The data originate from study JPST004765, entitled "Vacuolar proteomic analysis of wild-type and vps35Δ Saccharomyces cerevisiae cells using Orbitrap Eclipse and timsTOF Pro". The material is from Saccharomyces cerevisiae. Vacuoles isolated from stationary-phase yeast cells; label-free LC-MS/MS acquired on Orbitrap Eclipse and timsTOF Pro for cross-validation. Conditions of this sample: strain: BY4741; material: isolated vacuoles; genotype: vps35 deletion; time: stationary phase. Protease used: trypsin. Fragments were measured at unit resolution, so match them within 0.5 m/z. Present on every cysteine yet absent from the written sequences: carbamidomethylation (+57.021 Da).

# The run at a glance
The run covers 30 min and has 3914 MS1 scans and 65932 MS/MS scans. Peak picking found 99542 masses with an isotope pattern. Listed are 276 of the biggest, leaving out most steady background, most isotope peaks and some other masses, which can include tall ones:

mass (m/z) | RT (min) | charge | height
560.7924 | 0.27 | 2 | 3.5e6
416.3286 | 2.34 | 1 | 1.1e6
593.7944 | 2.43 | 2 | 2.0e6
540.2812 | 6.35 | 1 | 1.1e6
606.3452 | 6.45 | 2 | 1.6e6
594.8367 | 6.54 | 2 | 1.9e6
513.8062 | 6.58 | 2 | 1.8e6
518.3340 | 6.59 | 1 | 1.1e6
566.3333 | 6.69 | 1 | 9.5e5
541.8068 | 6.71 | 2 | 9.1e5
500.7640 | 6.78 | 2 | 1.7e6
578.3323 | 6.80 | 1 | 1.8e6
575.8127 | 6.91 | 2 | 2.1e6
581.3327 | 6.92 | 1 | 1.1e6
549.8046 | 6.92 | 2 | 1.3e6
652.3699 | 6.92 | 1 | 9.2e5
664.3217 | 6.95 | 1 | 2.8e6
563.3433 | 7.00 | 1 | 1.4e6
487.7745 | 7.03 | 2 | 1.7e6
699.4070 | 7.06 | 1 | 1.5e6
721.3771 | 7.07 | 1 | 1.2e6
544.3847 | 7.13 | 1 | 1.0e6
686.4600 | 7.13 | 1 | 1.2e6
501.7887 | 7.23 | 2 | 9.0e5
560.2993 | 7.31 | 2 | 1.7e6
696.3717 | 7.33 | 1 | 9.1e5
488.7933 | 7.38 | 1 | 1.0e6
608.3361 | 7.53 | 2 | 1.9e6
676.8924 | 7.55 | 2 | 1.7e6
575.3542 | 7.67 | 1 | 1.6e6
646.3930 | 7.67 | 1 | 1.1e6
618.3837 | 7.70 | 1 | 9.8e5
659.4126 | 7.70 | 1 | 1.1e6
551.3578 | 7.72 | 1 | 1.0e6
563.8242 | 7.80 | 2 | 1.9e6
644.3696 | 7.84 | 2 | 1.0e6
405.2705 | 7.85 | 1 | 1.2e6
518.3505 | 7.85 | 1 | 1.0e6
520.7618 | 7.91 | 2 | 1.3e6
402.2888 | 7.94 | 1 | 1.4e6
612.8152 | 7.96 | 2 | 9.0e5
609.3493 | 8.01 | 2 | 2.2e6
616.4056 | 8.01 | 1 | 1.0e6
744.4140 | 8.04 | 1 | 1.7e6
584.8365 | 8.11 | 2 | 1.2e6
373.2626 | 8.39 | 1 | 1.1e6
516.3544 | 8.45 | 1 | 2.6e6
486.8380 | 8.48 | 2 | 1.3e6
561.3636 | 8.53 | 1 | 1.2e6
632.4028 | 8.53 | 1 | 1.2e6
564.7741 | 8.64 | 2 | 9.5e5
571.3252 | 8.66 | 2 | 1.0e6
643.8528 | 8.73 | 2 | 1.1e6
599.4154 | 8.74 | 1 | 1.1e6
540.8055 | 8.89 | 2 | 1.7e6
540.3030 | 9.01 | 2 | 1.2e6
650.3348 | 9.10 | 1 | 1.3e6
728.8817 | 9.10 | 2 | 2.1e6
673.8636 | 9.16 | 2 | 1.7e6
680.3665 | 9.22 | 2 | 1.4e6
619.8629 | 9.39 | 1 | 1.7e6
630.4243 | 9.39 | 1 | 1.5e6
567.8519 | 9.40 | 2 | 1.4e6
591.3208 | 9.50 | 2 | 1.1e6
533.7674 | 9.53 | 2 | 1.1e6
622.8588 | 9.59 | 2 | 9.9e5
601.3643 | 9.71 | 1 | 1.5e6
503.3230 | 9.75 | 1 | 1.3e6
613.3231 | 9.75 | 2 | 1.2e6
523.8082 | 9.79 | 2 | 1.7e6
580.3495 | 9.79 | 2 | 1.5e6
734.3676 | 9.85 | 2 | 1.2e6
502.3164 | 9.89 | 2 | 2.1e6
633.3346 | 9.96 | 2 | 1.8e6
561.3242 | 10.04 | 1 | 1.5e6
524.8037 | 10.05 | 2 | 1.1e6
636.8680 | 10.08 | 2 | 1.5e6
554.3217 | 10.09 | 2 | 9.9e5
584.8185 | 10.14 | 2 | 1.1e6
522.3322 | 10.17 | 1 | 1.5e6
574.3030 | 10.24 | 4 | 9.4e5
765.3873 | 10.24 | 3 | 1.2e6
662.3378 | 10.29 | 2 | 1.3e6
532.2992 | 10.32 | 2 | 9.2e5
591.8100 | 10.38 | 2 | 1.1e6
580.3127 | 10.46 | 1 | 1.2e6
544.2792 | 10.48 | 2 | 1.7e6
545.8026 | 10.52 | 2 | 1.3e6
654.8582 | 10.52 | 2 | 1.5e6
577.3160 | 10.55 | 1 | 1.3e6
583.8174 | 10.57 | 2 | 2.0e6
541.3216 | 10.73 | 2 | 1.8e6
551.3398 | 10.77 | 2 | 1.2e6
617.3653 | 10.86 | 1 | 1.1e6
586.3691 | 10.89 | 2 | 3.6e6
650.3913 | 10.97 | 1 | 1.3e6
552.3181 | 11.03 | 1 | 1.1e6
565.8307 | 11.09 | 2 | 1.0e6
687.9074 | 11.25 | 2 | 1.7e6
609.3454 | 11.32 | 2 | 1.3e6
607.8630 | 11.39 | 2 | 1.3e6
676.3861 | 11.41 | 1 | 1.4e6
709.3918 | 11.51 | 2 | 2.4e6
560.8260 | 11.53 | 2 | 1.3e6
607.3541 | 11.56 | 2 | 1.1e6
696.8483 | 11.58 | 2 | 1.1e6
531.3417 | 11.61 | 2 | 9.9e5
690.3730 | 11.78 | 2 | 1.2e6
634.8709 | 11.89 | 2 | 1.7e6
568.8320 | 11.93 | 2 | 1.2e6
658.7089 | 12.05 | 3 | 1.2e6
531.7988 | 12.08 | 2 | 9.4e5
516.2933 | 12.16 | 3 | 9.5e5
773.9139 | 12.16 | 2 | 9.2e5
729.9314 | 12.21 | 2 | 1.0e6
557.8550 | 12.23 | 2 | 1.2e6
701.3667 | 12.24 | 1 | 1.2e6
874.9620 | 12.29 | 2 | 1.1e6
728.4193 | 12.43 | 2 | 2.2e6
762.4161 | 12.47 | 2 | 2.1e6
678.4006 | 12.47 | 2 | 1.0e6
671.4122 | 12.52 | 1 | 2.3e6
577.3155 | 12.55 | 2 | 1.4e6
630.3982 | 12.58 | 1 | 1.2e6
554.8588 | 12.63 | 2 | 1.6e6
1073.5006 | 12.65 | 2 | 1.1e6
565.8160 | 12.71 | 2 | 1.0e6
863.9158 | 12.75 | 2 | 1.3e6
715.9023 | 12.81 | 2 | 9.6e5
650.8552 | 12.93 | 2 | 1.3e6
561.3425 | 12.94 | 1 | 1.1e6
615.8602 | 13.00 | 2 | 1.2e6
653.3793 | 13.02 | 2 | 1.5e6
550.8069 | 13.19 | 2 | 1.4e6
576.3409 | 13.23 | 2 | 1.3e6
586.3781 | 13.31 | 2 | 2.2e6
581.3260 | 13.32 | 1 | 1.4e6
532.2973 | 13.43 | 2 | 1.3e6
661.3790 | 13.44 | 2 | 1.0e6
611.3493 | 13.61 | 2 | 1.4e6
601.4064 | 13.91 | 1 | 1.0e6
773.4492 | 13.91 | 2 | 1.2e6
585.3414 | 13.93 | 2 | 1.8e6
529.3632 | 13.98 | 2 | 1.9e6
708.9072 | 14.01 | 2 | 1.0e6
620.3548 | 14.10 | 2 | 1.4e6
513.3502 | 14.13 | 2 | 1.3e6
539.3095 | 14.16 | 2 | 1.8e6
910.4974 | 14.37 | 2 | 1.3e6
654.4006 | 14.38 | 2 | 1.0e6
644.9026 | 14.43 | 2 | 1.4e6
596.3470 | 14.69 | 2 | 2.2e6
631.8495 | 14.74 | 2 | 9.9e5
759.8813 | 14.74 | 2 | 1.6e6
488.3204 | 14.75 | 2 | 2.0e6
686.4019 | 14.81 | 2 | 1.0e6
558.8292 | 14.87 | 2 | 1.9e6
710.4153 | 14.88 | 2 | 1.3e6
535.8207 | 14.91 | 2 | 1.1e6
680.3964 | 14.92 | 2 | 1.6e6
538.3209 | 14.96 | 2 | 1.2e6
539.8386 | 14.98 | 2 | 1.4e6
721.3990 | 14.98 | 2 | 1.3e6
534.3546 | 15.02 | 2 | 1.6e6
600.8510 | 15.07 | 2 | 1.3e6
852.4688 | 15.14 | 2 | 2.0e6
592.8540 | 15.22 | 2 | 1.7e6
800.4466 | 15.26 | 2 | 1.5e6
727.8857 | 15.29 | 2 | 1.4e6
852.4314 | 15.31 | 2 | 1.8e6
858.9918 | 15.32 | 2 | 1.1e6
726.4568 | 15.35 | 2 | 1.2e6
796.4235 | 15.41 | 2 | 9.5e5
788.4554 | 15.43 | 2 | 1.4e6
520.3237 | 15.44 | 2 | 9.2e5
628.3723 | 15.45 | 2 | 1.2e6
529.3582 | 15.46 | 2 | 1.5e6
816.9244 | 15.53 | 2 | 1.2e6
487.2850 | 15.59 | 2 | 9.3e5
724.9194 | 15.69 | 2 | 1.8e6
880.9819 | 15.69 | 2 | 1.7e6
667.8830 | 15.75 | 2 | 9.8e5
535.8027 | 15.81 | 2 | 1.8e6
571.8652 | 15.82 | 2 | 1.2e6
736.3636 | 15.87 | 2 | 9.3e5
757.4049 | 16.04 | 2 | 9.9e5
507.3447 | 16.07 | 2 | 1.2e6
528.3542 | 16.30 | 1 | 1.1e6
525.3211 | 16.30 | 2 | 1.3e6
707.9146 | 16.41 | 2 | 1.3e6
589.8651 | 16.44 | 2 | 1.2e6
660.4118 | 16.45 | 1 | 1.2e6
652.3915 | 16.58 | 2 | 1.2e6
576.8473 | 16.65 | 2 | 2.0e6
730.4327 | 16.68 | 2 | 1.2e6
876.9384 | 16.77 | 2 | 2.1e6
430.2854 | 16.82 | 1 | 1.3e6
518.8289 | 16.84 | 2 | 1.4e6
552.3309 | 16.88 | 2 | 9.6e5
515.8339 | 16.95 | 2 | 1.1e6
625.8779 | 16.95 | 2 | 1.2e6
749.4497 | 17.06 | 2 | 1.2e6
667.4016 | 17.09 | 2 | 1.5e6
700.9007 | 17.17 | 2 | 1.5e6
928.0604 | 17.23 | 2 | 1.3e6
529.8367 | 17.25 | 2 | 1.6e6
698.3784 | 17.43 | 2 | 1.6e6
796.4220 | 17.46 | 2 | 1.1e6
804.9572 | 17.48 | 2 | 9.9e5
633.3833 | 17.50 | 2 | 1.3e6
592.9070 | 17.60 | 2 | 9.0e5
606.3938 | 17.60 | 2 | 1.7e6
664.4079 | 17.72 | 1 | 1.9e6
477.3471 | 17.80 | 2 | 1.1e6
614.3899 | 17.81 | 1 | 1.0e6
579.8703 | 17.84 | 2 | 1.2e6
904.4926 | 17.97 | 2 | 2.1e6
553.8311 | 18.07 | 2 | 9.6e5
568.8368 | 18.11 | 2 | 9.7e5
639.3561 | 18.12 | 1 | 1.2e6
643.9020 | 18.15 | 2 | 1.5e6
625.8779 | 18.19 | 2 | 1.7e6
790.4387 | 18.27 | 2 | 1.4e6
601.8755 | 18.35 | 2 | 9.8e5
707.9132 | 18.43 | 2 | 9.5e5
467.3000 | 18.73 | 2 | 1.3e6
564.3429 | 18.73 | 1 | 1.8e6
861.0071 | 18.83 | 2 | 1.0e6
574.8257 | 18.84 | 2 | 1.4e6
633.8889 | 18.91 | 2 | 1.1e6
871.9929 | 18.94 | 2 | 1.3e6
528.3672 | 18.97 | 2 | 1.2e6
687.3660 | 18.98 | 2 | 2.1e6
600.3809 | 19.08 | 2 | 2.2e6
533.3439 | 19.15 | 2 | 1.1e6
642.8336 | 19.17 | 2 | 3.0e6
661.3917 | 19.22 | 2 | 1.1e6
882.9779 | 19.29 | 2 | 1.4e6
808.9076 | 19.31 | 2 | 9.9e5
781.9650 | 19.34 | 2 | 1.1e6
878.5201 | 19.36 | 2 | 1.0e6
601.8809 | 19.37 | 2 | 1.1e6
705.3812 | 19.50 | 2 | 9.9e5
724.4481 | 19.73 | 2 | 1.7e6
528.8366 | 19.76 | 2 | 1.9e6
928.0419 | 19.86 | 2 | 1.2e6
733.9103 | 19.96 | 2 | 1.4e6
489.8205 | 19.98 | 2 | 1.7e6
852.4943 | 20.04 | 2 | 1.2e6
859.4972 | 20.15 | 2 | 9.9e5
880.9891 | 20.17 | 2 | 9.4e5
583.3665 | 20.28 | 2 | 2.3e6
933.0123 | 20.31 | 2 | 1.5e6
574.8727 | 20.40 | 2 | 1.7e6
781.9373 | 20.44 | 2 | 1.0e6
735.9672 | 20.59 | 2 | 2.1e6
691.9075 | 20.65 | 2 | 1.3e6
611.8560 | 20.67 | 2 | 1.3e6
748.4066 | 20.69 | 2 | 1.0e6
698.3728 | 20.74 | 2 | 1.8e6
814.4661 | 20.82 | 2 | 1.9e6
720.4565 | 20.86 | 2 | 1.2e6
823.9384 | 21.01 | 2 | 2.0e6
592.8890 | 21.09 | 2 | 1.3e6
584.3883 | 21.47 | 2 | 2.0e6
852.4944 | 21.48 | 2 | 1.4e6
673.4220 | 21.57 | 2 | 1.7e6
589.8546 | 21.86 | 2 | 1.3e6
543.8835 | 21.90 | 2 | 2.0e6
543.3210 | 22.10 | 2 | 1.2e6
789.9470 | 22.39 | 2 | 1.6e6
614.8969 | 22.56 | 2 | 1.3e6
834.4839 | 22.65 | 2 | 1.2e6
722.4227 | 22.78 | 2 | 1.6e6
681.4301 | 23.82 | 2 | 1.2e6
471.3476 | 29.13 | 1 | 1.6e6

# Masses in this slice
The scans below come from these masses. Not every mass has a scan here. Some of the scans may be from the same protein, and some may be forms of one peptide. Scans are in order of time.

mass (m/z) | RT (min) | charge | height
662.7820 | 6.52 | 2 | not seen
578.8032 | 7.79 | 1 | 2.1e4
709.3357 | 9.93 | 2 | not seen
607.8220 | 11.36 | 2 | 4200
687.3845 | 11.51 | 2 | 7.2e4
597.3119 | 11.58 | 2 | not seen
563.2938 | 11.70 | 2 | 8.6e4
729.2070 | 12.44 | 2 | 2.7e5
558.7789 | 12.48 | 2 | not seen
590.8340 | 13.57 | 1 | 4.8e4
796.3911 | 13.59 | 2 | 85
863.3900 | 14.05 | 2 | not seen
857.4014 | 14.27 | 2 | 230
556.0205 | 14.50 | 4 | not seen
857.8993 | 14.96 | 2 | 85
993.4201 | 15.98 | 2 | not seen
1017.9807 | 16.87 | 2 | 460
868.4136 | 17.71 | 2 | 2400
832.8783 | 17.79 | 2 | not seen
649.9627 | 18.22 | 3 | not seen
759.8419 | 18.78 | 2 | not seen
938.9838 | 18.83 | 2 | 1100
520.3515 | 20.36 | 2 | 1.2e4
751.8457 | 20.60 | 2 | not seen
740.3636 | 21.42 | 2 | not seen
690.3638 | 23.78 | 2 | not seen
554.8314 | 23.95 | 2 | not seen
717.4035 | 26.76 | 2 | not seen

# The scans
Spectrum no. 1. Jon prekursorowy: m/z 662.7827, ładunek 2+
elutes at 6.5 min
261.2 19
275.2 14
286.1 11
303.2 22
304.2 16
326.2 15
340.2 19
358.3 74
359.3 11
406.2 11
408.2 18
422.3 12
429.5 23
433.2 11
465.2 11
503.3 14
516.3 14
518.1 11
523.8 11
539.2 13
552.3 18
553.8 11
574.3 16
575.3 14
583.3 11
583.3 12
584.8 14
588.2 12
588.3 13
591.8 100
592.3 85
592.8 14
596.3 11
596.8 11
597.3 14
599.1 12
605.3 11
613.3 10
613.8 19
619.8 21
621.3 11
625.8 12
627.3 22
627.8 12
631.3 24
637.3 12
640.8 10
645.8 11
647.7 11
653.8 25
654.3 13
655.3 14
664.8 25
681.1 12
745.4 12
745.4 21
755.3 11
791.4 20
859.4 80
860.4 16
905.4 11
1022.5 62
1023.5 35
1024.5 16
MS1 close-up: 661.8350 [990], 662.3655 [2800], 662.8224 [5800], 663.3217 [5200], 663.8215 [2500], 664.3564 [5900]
Rank 1: AACYNNDGTPNK, 0.99
From: Glutamine synthetase (GLN1, P32288)
Assigned peaks: 261.2 is y2, 275.2 is a3, 303.2 is b3, 340.2 is y3-H2O, 358.3 is y3, 359.3 is y3 iso1, 516.3 is y5, 552.3 is a5, 591.8 is y10(2+), 613.3 is y6-H2O, 627.3 is y11(2+), 631.3 is y6, 653.8 is parent-H2O(2+), 745.4 is y7, 791.4 is b7-H2O, 859.4 is y8, 860.4 is y8 iso1, 1022.5 is y9, 1023.5 is y9 iso1

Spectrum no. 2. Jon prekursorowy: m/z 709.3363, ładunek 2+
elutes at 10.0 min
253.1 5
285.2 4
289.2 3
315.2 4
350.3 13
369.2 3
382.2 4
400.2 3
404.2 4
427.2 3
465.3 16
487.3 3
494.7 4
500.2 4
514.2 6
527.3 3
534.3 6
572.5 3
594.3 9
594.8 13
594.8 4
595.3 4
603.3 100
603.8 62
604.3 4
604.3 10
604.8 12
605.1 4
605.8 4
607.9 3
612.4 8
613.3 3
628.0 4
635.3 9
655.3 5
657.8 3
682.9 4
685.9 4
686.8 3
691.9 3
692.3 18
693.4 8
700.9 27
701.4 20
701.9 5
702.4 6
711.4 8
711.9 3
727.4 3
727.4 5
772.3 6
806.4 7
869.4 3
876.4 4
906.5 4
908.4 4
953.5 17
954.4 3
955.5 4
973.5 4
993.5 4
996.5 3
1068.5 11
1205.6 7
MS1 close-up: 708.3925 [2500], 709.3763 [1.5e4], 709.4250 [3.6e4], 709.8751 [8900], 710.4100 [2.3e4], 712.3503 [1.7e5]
Rank 1: LVHDFNGTMNNR, 0.99
From: Vacuolar protein sorting-associated protein 45 (VPS45, P38932)
Assigned peaks: 289.2 is y2, 350.3 is b3, 465.3 is b4, 534.3 is y4, 594.3 is b5-H2O, 603.3 is y10(2+), 612.4 is b5, 613.3 is b5 iso1, 635.3 is y5, 692.3 is y6, 693.4 is y6 iso1, 806.4 is y7, 953.5 is y8, 954.4 is y8 iso1, 1068.5 is y9, 1205.6 is y10

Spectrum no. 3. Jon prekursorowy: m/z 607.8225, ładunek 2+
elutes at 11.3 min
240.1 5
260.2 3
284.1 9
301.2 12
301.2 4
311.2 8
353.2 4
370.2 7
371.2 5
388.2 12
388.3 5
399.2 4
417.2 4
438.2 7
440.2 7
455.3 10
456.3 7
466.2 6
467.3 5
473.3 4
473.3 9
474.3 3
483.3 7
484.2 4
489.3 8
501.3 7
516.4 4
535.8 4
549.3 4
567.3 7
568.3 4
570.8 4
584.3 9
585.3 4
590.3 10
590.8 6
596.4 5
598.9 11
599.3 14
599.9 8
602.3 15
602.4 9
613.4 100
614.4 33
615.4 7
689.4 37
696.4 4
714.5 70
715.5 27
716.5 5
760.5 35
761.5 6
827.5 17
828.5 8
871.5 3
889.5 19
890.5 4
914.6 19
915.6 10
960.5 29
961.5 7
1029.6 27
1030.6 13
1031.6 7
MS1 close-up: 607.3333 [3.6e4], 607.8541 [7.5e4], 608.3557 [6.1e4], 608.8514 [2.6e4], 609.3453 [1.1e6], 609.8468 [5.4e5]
Rank 1: DNGGQELIVAAK, 0.90
From: Probable pyridoxal 5'-phosphate synthase subunit SNO2 (SNO2, P53823) (or a close relative)
Assigned peaks: 388.2 is y4, 455.3 is b5-NH3, 501.3 is y5, 584.3 is b6-NH3, 585.3 is b6-NH3 iso1, 598.9 is parent-H2O(2+), 696.4 is b7-H2O, 714.5 is b7, 715.5 is b7 iso1, 827.5 is b8, 828.5 is b8 iso1, 871.5 is y8

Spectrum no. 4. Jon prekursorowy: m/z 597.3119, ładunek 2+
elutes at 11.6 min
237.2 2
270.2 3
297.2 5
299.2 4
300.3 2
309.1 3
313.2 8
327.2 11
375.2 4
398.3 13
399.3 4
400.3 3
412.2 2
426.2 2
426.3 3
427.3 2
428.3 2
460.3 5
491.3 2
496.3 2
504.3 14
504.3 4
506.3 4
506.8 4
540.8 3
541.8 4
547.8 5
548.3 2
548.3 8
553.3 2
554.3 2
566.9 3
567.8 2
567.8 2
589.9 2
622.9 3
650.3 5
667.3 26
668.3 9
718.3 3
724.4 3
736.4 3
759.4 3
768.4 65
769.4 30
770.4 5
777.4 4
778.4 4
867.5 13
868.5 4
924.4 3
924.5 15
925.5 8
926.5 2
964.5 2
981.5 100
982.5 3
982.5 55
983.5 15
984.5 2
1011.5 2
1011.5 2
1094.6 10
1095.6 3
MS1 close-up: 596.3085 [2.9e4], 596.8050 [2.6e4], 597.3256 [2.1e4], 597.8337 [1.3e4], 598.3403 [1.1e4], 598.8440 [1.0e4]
Rank 1: VIGGVTYEEAR, 0.99
From: Vacuolar protein sorting-associated protein 45 (VPS45, P38932)
Assigned peaks: 270.2 is b3, 299.2 is a4, 309.1 is b4-H2O, 327.2 is b4, 375.2 is y3, 398.3 is a5, 426.3 is b5, 504.3 is y4, 547.8 is y10(2+), 650.3 is y5-NH3, 667.3 is y5, 668.3 is y5 iso1, 768.4 is y6, 769.4 is y6 iso1, 867.5 is y7, 868.5 is y7 iso1, 924.5 is y8, 925.5 is y8 iso1, 964.5 is y9-NH3, 981.5 is y9, 982.5 is y9 iso1, 1094.6 is y10, 1095.6 is y10 iso1

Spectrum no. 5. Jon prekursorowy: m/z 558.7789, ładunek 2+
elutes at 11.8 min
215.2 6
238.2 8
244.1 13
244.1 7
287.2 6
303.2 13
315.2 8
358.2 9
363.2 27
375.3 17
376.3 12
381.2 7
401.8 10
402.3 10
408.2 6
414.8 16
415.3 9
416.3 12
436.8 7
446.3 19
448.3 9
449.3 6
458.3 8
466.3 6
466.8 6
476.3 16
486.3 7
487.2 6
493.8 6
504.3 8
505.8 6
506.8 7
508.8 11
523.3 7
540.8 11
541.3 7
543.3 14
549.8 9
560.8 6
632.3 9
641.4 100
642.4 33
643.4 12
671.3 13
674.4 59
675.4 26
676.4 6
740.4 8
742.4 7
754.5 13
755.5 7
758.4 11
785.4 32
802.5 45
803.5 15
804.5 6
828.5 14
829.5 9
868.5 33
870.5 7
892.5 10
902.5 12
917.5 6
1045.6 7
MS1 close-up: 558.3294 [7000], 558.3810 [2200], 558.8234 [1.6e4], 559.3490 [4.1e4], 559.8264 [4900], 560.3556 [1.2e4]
Rank 1: AGGEQDLADLK, 0.99
From: Helicase SWR1 (SWR1, Q05471)
Assigned peaks: 287.2 is a4, 315.2 is b4, 358.2 is y3-NH3, 375.3 is y3, 401.8 is y7(2+), 446.3 is y4, 466.3 is y8(2+), 523.3 is y10(2+), 549.8 is parent-H2O(2+), 671.3 is b7, 674.4 is y6, 675.4 is y6 iso1, 742.4 is b8, 785.4 is y7-NH3, 802.5 is y7, 803.5 is y7 iso1, 1045.6 is y10

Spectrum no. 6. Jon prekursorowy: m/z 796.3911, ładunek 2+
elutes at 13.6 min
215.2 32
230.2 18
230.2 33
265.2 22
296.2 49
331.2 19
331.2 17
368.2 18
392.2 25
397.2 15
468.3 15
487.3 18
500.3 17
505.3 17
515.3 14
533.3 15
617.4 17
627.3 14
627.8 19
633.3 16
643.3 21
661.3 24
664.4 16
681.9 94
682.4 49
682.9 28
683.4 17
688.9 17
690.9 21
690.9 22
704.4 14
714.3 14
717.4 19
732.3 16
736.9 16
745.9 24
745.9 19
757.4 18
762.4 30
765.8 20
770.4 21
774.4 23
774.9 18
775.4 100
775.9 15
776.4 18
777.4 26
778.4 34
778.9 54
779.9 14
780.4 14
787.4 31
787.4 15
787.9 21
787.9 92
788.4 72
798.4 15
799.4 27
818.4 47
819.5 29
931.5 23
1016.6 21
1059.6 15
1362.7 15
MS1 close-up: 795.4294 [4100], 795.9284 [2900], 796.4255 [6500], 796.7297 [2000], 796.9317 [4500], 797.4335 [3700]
Rank 1: TQTN(+0.98)SQINSIEDIK, 0.95
From: Vacuolar protein sorting-associated protein 45 (VPS45, P38932)
Assigned peaks: 230.2 is b2, 331.2 is b3, 487.3 is y4-NH3, 505.3 is a5, 515.3 is b5-H2O, 533.3 is b5, 617.4 is y5, 633.3 is a6, 643.3 is b6-H2O, 661.3 is b6, 681.9 is y12(2+), 704.4 is y6, 745.9 is y13(2+), 757.4 is b7-NH3, 774.4 is b7, 787.4 is parent-H2O(2+), 818.4 is y7, 819.5 is y7 iso1, 931.5 is y8, 1059.6 is y9, 1362.7 is y12

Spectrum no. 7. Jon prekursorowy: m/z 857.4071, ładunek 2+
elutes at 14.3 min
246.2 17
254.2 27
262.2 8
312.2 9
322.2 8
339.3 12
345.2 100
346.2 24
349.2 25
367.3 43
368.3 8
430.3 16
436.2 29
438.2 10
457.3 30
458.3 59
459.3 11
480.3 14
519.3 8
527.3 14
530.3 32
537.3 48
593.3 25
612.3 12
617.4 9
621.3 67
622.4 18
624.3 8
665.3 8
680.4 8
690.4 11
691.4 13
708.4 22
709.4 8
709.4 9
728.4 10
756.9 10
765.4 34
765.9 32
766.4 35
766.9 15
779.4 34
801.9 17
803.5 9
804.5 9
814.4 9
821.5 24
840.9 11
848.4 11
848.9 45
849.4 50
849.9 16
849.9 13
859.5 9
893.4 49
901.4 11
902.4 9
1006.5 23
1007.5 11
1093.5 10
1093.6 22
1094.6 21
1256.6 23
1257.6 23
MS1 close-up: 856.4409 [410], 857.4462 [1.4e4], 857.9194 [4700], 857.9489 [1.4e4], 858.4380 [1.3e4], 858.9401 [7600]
Rank 1: LACIYSLNNQTSSDK, 0.99
From: Vacuolar protein sorting-associated protein 45 (VPS45, P38932)
Assigned peaks: 262.2 is y2, 345.2 is b3, 349.2 is y3, 430.3 is a4, 436.2 is y4, 458.3 is b4, 459.3 is b4 iso1, 519.3 is y5-H2O, 537.3 is y5, 593.3 is a5, 621.3 is b5, 622.4 is b5 iso1, 665.3 is y6, 680.4 is a6, 690.4 is b6-H2O, 708.4 is b6, 709.4 is b6 iso1, 765.4 is y13(2+), 779.4 is y7, 803.5 is b7-H2O, 821.5 is b7, 848.4 is parent-H2O(2+), 893.4 is y8, 1006.5 is y9, 1007.5 is y9 iso1, 1093.6 is y10, 1256.6 is y11

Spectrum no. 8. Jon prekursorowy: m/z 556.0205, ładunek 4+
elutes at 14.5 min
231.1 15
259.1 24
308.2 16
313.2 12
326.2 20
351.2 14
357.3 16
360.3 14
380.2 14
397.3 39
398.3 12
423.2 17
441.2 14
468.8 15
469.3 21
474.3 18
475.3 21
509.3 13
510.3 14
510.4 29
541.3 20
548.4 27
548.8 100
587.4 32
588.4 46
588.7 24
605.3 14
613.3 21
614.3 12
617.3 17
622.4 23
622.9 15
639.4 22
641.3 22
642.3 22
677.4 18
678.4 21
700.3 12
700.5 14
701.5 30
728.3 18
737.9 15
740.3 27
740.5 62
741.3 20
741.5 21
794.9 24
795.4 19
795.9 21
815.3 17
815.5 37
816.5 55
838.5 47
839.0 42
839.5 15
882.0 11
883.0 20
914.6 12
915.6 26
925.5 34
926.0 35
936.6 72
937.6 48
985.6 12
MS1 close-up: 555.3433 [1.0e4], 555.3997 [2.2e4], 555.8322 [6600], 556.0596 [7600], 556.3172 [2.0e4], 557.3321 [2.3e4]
Rank 1: EEISSSDDDAHVPVTEIHLK, 0.99
From: CTP-dependent diacylglycerol kinase 1 (DGK1, Q12382)
Assigned peaks: 231.1 is a2, 259.1 is b2, 380.2 is y3-NH3, 397.3 is y3, 398.3 is y3 iso1, 441.2 is b4-H2O, 468.8 is y8(2+), 510.4 is y4, 588.4 is y16(3+), 605.3 is a6, 622.4 is y11(2+) or y5-NH3, 639.4 is y5, 740.5 is y6, 794.9 is y14(2+), 838.5 is y15(2+), 882.0 is y16(2+), 925.5 is y17(2+), 936.6 is y8, 937.6 is y8 iso1

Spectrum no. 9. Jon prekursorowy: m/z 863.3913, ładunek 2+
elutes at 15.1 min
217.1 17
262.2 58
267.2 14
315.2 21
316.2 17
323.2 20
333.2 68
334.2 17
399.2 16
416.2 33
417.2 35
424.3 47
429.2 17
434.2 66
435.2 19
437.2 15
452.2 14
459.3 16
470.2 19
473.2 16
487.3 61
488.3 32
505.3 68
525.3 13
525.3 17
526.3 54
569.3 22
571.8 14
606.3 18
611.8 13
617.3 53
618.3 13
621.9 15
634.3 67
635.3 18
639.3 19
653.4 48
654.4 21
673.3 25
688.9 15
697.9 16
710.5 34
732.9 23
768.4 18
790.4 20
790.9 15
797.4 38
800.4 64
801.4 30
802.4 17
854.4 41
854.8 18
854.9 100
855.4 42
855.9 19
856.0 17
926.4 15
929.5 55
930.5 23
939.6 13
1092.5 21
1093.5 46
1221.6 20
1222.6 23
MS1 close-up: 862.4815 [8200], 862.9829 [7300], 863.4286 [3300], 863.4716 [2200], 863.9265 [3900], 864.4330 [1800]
Rank 1: FNATAEYEFQTNYK, 0.99
From: Protein BIM1 (BIM1, P40013)
Assigned peaks: 262.2 is b2, 315.2 is b3-H2O, 333.2 is b3, 416.2 is b4-H2O, 417.2 is b4-NH3, 424.3 is y3, 434.2 is b4, 435.2 is b4 iso1, 487.3 is b5-H2O, 505.3 is b5, 525.3 is y4, 606.3 is a6, 617.3 is b6-NH3, 618.3 is b6-NH3 iso1, 634.3 is b6, 653.4 is y5, 654.4 is y5 iso1, 732.9 is y12(2+), 797.4 is b7, 800.4 is y6, 801.4 is y6 iso1, 854.4 is parent-H2O(2+), 926.4 is b8, 929.5 is y7, 930.5 is y7 iso1, 1092.5 is y8, 1221.6 is y9

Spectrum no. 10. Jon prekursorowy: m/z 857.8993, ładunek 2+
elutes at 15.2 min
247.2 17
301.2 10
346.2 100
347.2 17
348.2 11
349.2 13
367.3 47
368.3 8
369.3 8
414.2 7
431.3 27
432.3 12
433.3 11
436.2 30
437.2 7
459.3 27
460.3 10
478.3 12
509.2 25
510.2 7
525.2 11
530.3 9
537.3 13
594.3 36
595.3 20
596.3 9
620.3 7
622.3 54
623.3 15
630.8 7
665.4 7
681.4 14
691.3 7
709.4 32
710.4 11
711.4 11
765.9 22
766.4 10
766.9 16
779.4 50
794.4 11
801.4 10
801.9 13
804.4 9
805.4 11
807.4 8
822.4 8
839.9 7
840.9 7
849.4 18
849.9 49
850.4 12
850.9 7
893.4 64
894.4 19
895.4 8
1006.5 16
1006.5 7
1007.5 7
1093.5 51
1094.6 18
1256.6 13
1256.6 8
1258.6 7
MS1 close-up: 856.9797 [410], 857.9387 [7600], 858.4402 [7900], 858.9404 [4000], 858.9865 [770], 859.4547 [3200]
Rank 1: not identified

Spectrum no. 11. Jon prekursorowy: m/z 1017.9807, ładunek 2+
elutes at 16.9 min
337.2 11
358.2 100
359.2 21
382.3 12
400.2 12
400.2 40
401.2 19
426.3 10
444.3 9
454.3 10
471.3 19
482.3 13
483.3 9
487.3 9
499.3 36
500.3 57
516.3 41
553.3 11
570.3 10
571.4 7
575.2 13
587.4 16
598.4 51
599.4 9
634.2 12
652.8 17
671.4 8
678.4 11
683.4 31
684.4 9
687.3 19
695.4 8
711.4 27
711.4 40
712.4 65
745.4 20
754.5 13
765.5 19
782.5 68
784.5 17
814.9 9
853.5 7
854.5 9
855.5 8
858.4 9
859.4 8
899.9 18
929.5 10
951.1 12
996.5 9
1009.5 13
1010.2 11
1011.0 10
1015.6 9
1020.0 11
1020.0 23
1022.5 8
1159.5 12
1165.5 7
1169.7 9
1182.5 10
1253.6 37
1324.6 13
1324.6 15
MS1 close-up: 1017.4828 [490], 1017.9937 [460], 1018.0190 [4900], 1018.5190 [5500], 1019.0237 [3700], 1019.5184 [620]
Compared with scan 1, this peptide measures about 710.40 Da heavier. Shared peaks include scan 1's y3, y5, y7, y8 and y9.
Rank 1: GDNIVVLAACYNNDGTPNK, 0.99
From: Glutamine synthetase (GLN1, P32288)
Assigned peaks: 358.2 is y3, 359.2 is y3 iso1, 382.3 is b4-H2O, 400.2 is b4, 471.3 is a5, 482.3 is b5-NH3, 499.3 is b5, 516.3 is y5, 570.3 is a6, 598.4 is b6, 599.4 is b6 iso1, 683.4 is a7, 711.4 is b7, 745.4 is y7, 754.5 is a8, 765.5 is b8-NH3, 782.5 is b8, 853.5 is b9, 859.4 is y8, 996.5 is b10-NH3, 1022.5 is y9, 1159.5 is b11-NH3, 1165.5 is y10-NH3, 1182.5 is y10, 1253.6 is y11, 1324.6 is y12

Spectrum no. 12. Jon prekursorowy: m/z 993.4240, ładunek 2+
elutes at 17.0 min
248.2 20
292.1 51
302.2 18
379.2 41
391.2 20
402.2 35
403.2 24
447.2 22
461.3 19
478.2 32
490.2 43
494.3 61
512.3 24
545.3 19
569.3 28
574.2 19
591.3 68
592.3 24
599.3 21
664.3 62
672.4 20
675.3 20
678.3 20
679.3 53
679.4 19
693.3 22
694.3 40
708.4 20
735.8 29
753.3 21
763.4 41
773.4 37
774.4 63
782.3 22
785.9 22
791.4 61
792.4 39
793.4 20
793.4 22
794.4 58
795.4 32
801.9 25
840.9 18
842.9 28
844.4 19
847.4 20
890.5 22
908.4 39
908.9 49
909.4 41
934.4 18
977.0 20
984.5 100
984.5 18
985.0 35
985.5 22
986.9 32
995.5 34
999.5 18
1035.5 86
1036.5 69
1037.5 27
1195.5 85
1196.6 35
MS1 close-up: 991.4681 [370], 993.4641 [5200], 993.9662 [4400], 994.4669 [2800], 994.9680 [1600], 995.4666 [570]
Rank 1: GIMCETVCGAIDNADMTK, 0.99
From: Glutamine synthetase (GLN1, P32288)
Assigned peaks: 248.2 is y2, 302.2 is b3, 379.2 is y3, 494.3 is y4, 591.3 is b5, 592.3 is b5 iso1, 664.3 is a6, 675.3 is b6-NH3, 679.3 is y6, 773.4 is b7-H2O, 791.4 is b7, 792.4 is b7 iso1, 794.4 is y7, 795.4 is y7 iso1, 842.9 is y15(2+), 890.5 is y8-NH3, 908.4 is y16(2+), 934.4 is b8-NH3, 984.5 is parent-H2O(2+), 1035.5 is y10, 1036.5 is y10 iso1, 1195.5 is y11, 1196.6 is y11 iso1

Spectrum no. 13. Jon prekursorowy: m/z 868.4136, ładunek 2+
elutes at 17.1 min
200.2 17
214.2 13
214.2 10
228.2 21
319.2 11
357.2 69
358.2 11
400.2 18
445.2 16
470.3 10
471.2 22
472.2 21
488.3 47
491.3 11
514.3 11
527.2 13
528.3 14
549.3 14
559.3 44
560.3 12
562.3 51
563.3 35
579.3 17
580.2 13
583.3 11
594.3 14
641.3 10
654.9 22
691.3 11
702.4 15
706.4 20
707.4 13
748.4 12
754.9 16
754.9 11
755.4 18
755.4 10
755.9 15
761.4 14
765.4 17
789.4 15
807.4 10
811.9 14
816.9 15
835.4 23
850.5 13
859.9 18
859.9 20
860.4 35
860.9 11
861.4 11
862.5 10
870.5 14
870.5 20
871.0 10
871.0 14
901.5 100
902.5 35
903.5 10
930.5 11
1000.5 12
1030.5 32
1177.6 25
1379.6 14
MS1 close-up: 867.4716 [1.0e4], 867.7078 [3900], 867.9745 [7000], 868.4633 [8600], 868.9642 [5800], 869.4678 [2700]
Rank 1: NLEMAFEPEIKDN(+0.98)GK, 0.60
From: Dolichyl-diphosphooligosaccharide--protein glycosyltransferase subunit SWP1 (SWP1, Q02795), if the peptide is right
Assigned peaks: 200.2 is a2, 228.2 is b2, 319.2 is y3, 357.2 is b3, 358.2 is b3 iso1, 470.3 is b4-H2O, 471.2 is b4-NH3, 488.3 is b4, 559.3 is b5, 560.3 is b5 iso1, 562.3 is y5, 706.4 is b6, 754.9 is y13(2+), 807.4 is a7, 835.4 is b7, 901.5 is y8, 902.5 is y8 iso1, 1030.5 is y9, 1177.6 is y10, 1379.6 is y12

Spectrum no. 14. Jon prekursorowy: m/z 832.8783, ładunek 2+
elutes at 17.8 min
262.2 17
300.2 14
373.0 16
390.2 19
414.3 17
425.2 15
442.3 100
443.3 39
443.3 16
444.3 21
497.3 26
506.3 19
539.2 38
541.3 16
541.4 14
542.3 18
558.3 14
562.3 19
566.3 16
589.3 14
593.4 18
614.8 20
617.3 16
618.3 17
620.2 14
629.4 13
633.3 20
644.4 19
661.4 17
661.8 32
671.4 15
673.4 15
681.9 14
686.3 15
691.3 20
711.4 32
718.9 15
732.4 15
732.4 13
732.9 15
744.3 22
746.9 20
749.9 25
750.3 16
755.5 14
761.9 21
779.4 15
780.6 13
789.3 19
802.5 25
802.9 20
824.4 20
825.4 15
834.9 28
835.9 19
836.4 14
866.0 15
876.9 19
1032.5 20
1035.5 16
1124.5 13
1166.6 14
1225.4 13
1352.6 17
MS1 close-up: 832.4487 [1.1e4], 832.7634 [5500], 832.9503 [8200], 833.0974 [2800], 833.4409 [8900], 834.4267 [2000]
Rank 1: NVVEVMDMNEIEDK, 0.95
From: 26S proteasome regulatory subunit 6A (RPT5, P33297)
Assigned peaks: 262.2 is y2, 414.3 is a4, 425.2 is b4-NH3, 442.3 is b4, 443.3 is b4 iso1, 497.3 is y8(2+), 541.3 is b5, 633.3 is y5, 644.4 is a6, 1032.5 is b9, 1124.5 is y9, 1352.6 is y11

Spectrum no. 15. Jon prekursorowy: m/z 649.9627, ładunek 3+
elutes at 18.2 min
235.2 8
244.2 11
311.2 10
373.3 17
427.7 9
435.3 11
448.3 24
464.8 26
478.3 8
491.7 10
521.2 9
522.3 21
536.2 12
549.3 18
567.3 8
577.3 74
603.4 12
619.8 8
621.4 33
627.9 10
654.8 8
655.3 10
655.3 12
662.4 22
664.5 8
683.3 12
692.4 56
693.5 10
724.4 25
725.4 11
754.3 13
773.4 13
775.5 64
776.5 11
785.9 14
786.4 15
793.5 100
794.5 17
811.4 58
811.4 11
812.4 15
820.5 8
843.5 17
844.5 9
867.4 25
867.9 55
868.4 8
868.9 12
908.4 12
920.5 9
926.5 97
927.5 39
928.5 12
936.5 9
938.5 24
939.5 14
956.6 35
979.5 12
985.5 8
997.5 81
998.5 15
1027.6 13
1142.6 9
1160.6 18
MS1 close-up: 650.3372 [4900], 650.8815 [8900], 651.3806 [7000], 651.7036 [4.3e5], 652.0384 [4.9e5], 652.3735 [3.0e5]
Rank 1: not identified

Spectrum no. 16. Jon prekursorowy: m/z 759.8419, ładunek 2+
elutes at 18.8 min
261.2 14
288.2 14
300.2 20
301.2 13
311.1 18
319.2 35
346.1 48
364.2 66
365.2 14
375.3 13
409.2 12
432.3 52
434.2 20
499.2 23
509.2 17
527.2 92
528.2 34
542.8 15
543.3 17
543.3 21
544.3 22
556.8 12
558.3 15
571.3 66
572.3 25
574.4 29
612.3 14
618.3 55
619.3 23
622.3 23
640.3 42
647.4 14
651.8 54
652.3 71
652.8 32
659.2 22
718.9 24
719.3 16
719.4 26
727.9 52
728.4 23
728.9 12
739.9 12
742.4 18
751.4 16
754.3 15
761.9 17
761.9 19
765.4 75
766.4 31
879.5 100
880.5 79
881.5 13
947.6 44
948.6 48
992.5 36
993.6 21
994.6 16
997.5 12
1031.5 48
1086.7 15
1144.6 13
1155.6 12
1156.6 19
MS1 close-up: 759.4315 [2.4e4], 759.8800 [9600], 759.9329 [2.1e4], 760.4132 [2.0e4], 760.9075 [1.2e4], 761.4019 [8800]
Rank 1: DTM(+15.99)YLNFGELGDK, 0.99
From: Vacuolar protein sorting-associated protein 45 (VPS45, P38932)
Assigned peaks: 319.2 is y3, 346.1 is b3-H2O, 364.2 is b3, 365.2 is b3 iso1, 432.3 is y4, 499.2 is a4, 509.2 is b4-H2O, 527.2 is b4, 528.2 is b4 iso1, 543.3 is y5-H2O, 544.3 is y5-NH3, 612.3 is a5, 618.3 is y6, 619.3 is y6 iso1, 622.3 is b5-H2O, 640.3 is b5, 651.8 is y11(2+), 754.3 is b6, 765.4 is y7, 766.4 is y7 iso1, 879.5 is y8, 992.5 is y9, 993.6 is y9 iso1, 1155.6 is y10

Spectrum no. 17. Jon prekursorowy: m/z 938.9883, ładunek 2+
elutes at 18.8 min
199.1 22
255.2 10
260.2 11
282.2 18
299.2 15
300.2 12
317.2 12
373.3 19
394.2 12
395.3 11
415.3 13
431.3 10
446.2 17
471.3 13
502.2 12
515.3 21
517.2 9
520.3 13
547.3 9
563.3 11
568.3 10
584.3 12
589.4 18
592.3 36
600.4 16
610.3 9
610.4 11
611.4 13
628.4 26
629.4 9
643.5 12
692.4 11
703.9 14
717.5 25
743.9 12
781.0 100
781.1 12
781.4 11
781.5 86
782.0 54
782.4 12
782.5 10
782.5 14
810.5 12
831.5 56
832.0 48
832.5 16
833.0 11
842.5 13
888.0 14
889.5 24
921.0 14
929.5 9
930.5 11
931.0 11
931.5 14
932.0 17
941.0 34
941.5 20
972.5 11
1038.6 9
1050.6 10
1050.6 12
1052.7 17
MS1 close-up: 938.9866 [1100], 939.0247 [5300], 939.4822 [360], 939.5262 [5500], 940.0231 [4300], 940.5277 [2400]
Rank 1: NTTPTISLCATQSELLK, 0.99
From: Vacuolar protein sorting-associated protein 45 (VPS45, P38932)
Assigned peaks: 199.1 is b2-NH3, 260.2 is y2, 299.2 is b3-H2O, 317.2 is b3, 373.3 is y3, 502.2 is y4, 515.3 is b5, 589.4 is y5, 600.4 is a6, 610.4 is b6-H2O, 611.4 is b6-NH3, 628.4 is b6, 629.4 is b6 iso1, 717.5 is y6, 781.0 is y14(2+), 810.5 is b8-H2O, 831.5 is y15(2+), 889.5 is y8

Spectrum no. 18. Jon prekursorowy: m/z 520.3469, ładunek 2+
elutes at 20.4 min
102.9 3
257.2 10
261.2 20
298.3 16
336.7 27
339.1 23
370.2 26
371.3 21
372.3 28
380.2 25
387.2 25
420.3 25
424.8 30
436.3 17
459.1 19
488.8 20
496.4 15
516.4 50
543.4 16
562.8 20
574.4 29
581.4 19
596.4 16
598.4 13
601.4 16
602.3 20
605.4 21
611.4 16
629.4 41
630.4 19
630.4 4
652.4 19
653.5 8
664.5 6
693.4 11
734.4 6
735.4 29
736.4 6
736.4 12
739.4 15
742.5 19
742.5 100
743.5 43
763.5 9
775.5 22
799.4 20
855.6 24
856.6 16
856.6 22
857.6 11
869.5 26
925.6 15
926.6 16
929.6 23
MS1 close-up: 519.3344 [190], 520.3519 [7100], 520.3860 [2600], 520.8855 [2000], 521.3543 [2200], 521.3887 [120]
Rank 1: LAILLQQLK, 0.90
From: Helicase SWR1 (SWR1, Q05471)
Assigned peaks: 298.3 is b3, 370.2 is y3-H2O, 516.4 is y4, 629.4 is y5, 630.4 is y5 iso1, 652.4 is b6, 653.5 is b6 iso1, 742.5 is y6, 743.5 is y6 iso1, 763.5 is b7-NH3, 855.6 is y7, 856.6 is y7 iso1, 926.6 is y8

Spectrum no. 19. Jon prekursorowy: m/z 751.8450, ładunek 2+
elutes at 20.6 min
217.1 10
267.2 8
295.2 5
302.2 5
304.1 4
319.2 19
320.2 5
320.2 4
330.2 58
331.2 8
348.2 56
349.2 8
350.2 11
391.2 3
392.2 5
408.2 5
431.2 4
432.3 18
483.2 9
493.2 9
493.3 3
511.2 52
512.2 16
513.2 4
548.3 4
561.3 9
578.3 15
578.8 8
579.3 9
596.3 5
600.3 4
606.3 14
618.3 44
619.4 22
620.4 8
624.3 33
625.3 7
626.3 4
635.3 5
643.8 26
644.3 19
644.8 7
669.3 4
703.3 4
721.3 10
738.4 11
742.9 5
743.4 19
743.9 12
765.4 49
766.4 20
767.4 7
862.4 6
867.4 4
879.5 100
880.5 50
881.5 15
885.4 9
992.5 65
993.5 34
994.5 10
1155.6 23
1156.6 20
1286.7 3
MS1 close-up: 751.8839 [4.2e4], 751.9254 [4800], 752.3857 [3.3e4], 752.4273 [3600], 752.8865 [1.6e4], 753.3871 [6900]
Against scan 16, this peptide measures about 15.99 Da lighter. The peaks in common include that scan's y3, y4, y6, y7, y8, y9 and y10. Shifted by that mass, divided by the ion's charge: that scan's b3 to 348.2, b4 to 511.2, b5 to 624.3, b6 to 738.4, y11(2+) to 643.8.
Rank 1: DTMYLNFGELGDK, 0.99
From: Vacuolar protein sorting-associated protein 45 (VPS45, P38932)
Assigned peaks: 217.1 is b2, 302.2 is y3-NH3, 319.2 is y3, 330.2 is b3-H2O, 348.2 is b3, 431.2 is y8-H2O(2+), 432.3 is y4, 483.2 is a4, 493.2 is b4-H2O, 511.2 is b4, 512.2 is b4 iso1, 561.3 is y5, 578.3 is y10(2+), 596.3 is a5, 600.3 is y6-H2O, 606.3 is b5-H2O, 618.3 is y6, 619.4 is y6 iso1, 624.3 is b5, 625.3 is b5 iso1, 643.8 is y11(2+), 721.3 is b6-NH3, 738.4 is b6, 742.9 is parent-H2O(2+), 765.4 is y7, 766.4 is y7 iso1, 862.4 is y8-NH3, 867.4 is b7-H2O, 879.5 is y8, 880.5 is y8 iso1, 885.4 is b7, 992.5 is y9, 993.5 is y9 iso1, 1155.6 is y10, 1156.6 is y10 iso1, 1286.7 is y11

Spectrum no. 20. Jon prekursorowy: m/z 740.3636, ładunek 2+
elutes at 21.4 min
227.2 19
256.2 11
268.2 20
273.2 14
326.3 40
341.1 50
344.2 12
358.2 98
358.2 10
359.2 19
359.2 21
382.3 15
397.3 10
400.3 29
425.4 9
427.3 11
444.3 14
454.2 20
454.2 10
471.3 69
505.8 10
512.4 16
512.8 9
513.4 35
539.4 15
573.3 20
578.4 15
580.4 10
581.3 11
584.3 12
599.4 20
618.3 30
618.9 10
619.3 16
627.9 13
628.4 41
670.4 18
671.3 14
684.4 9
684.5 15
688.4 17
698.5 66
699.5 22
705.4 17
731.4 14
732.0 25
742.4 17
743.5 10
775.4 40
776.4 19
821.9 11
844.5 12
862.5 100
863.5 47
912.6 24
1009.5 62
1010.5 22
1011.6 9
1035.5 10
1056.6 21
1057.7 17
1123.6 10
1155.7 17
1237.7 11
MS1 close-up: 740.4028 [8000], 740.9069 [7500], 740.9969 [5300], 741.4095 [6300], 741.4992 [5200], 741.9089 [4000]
Rank 1: NQDLFSFDLQPR, 0.99
From: Vacuolar protein sorting-associated protein 45 (VPS45, P38932)
Assigned peaks: 341.1 is b3-NH3, 358.2 is b3, 382.3 is y3-H2O, 400.3 is y3, 454.2 is b4-NH3, 471.3 is b4, 513.4 is y4, 618.3 is b5, 628.4 is y5, 688.4 is b6-NH3, 705.4 is b6, 731.4 is parent-H2O(2+), 775.4 is y6, 776.4 is y6 iso1, 844.5 is y7-H2O, 862.5 is y7, 863.5 is y7 iso1, 1009.5 is y8, 1010.5 is y8 iso1, 1237.7 is y10

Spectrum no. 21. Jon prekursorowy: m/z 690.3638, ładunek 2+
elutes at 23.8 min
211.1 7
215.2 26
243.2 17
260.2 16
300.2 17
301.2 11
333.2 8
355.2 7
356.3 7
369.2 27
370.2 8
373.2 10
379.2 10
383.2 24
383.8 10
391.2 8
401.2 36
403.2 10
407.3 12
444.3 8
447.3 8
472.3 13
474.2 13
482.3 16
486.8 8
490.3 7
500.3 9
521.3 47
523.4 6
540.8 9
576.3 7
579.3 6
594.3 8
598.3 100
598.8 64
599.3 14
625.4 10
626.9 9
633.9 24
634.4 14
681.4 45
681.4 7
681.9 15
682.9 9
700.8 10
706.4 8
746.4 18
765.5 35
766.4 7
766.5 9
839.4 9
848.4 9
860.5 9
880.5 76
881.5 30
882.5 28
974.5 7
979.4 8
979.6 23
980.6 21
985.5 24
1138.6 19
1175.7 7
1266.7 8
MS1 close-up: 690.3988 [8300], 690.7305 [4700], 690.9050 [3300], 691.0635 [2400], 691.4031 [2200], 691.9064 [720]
Rank 1: LEGTVDMLNFLK, 0.99
From: Helicase SWR1 (SWR1, Q05471)
Assigned peaks: 215.2 is a2, 243.2 is b2, 260.2 is y2, 300.2 is b3, 373.2 is a4, 383.2 is b4-H2O, 401.2 is b4, 407.3 is y3, 472.3 is a5, 482.3 is b5-H2O, 490.3 is y8(2+), 500.3 is b5, 521.3 is y4, 540.8 is y9(2+), 633.9 is y11(2+), 634.4 is y5, 681.4 is parent-H2O(2+), 746.4 is b7, 765.5 is y6, 766.4 is y6 iso1, 880.5 is y7, 881.5 is y7 iso1, 979.6 is y8, 1266.7 is y11

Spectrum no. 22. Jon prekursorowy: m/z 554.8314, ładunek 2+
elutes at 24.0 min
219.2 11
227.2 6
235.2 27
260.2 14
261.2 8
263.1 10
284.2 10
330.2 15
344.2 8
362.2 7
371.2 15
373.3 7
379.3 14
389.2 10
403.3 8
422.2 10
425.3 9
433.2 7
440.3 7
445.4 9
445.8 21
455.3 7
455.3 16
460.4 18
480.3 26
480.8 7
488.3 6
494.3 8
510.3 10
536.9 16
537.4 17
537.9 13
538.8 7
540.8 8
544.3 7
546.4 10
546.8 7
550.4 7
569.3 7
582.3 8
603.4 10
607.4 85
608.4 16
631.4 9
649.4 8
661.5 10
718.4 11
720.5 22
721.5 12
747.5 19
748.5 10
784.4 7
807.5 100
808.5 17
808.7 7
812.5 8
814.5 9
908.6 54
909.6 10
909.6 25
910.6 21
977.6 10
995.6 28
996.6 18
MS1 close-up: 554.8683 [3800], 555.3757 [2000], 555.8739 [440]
Rank 1: LSTSIFSLLK, 0.99
From: Vacuolar import and degradation protein 22 (VID22, Q05934)
Assigned peaks: 260.2 is y2, 284.2 is b3-H2O, 371.2 is b4-H2O, 373.3 is y3, 389.2 is b4, 460.4 is y4, 607.4 is y5, 608.4 is y5 iso1, 631.4 is b6-H2O, 649.4 is b6, 718.4 is b7-H2O, 720.5 is y6, 721.5 is y6 iso1, 807.5 is y7, 808.5 is y7 iso1, 908.6 is y8, 909.6 is y8 iso1, 977.6 is y9-H2O, 995.6 is y9, 996.6 is y9 iso1

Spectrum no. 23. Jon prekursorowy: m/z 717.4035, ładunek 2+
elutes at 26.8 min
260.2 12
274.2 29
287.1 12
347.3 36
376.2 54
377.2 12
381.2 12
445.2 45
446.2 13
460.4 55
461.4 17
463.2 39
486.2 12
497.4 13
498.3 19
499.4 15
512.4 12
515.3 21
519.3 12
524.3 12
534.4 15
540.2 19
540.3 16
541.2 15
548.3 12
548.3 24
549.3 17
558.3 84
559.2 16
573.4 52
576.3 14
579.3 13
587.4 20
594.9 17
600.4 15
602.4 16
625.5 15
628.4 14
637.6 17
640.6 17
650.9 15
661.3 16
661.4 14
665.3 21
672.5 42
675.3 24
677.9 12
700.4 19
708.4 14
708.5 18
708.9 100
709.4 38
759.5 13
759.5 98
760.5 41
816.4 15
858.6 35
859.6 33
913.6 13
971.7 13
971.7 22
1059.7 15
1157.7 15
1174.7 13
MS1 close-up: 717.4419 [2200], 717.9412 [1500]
Rank 1: CTNSLVSVLLSLK, 0.99
From: Vacuolar protein sorting-associated protein 45 (VPS45, P38932)
Assigned peaks: 260.2 is y2, 347.3 is y3, 376.2 is b3, 377.2 is b3 iso1, 445.2 is b4-H2O, 460.4 is y4, 461.4 is y4 iso1, 463.2 is b4, 548.3 is a5, 558.3 is b5-H2O, 573.4 is y5, 576.3 is b5, 637.6 is y12(2+), 672.5 is y6, 675.3 is b6, 708.5 is parent-H2O(2+), 759.5 is y7, 760.5 is y7 iso1, 858.6 is y8, 971.7 is y9, 1174.7 is b11

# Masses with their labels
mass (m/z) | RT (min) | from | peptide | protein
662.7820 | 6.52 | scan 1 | AACYNNDGTPNK | GLN1
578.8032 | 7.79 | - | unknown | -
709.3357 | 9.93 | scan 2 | LVHDFNGTMNNR | VPS45
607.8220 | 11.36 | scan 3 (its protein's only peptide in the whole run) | DNGGQELIVAAK | SNO2 (or a close relative) (rests on one peptide)
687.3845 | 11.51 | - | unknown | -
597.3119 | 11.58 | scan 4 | VIGGVTYEEAR | VPS45
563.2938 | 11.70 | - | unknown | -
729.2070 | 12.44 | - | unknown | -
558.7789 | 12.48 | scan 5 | AGGEQDLADLK | SWR1
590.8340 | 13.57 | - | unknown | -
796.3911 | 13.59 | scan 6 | TQTN(+0.98)SQINSIEDIK | VPS45
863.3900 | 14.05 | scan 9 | FNATAEYEFQTNYK | BIM1
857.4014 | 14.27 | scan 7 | LACIYSLNNQTSSDK | VPS45
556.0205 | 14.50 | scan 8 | EEISSSDDDAHVPVTEIHLK | DGK1
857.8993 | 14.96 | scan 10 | unknown | -
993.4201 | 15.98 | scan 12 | GIMCETVCGAIDNADMTK | GLN1
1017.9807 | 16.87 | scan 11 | GDNIVVLAACYNNDGTPNK | GLN1
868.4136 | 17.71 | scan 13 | NLEMAFEPEIKDN(+0.98)GK (uncertain) | SWP1, if the peptide is right
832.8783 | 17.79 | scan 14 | NVVEVMDMNEIEDK | RPT5
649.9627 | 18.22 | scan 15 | unknown | -
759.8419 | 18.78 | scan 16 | DTM(+15.99)YLNFGELGDK | VPS45
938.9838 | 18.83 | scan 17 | NTTPTISLCATQSELLK | VPS45
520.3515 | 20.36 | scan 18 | LAILLQQLK | SWR1
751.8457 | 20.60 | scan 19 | DTMYLNFGELGDK | VPS45
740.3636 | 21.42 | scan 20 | NQDLFSFDLQPR | VPS45
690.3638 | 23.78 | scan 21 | LEGTVDMLNFLK | SWR1
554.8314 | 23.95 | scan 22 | LSTSIFSLLK | VID22
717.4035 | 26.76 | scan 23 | CTNSLVSVLLSLK | VPS45

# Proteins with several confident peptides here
- Scans 1, 11 and 12: 3 peptides of Glutamine synthetase (GLN1, P32288). These scans cover residues 89-107 and 346-363 of its 370 residues.
- Scans 2, 4, 6, 7, 16, 17, 19, 20 and 23: 8 peptides of Vacuolar protein sorting-associated protein 45 (VPS45, P38932). These scans cover residues 40-56, 143-154, 171-183, 288-300, 312-325, 400-414 and 531-553 of its 577 residues.
- Scans 5, 18 and 21: 3 peptides of Helicase SWR1 (SWR1, Q05471). These scans cover residues 14-24, 1112-1123 and 1251-1259 of its 1514 residues.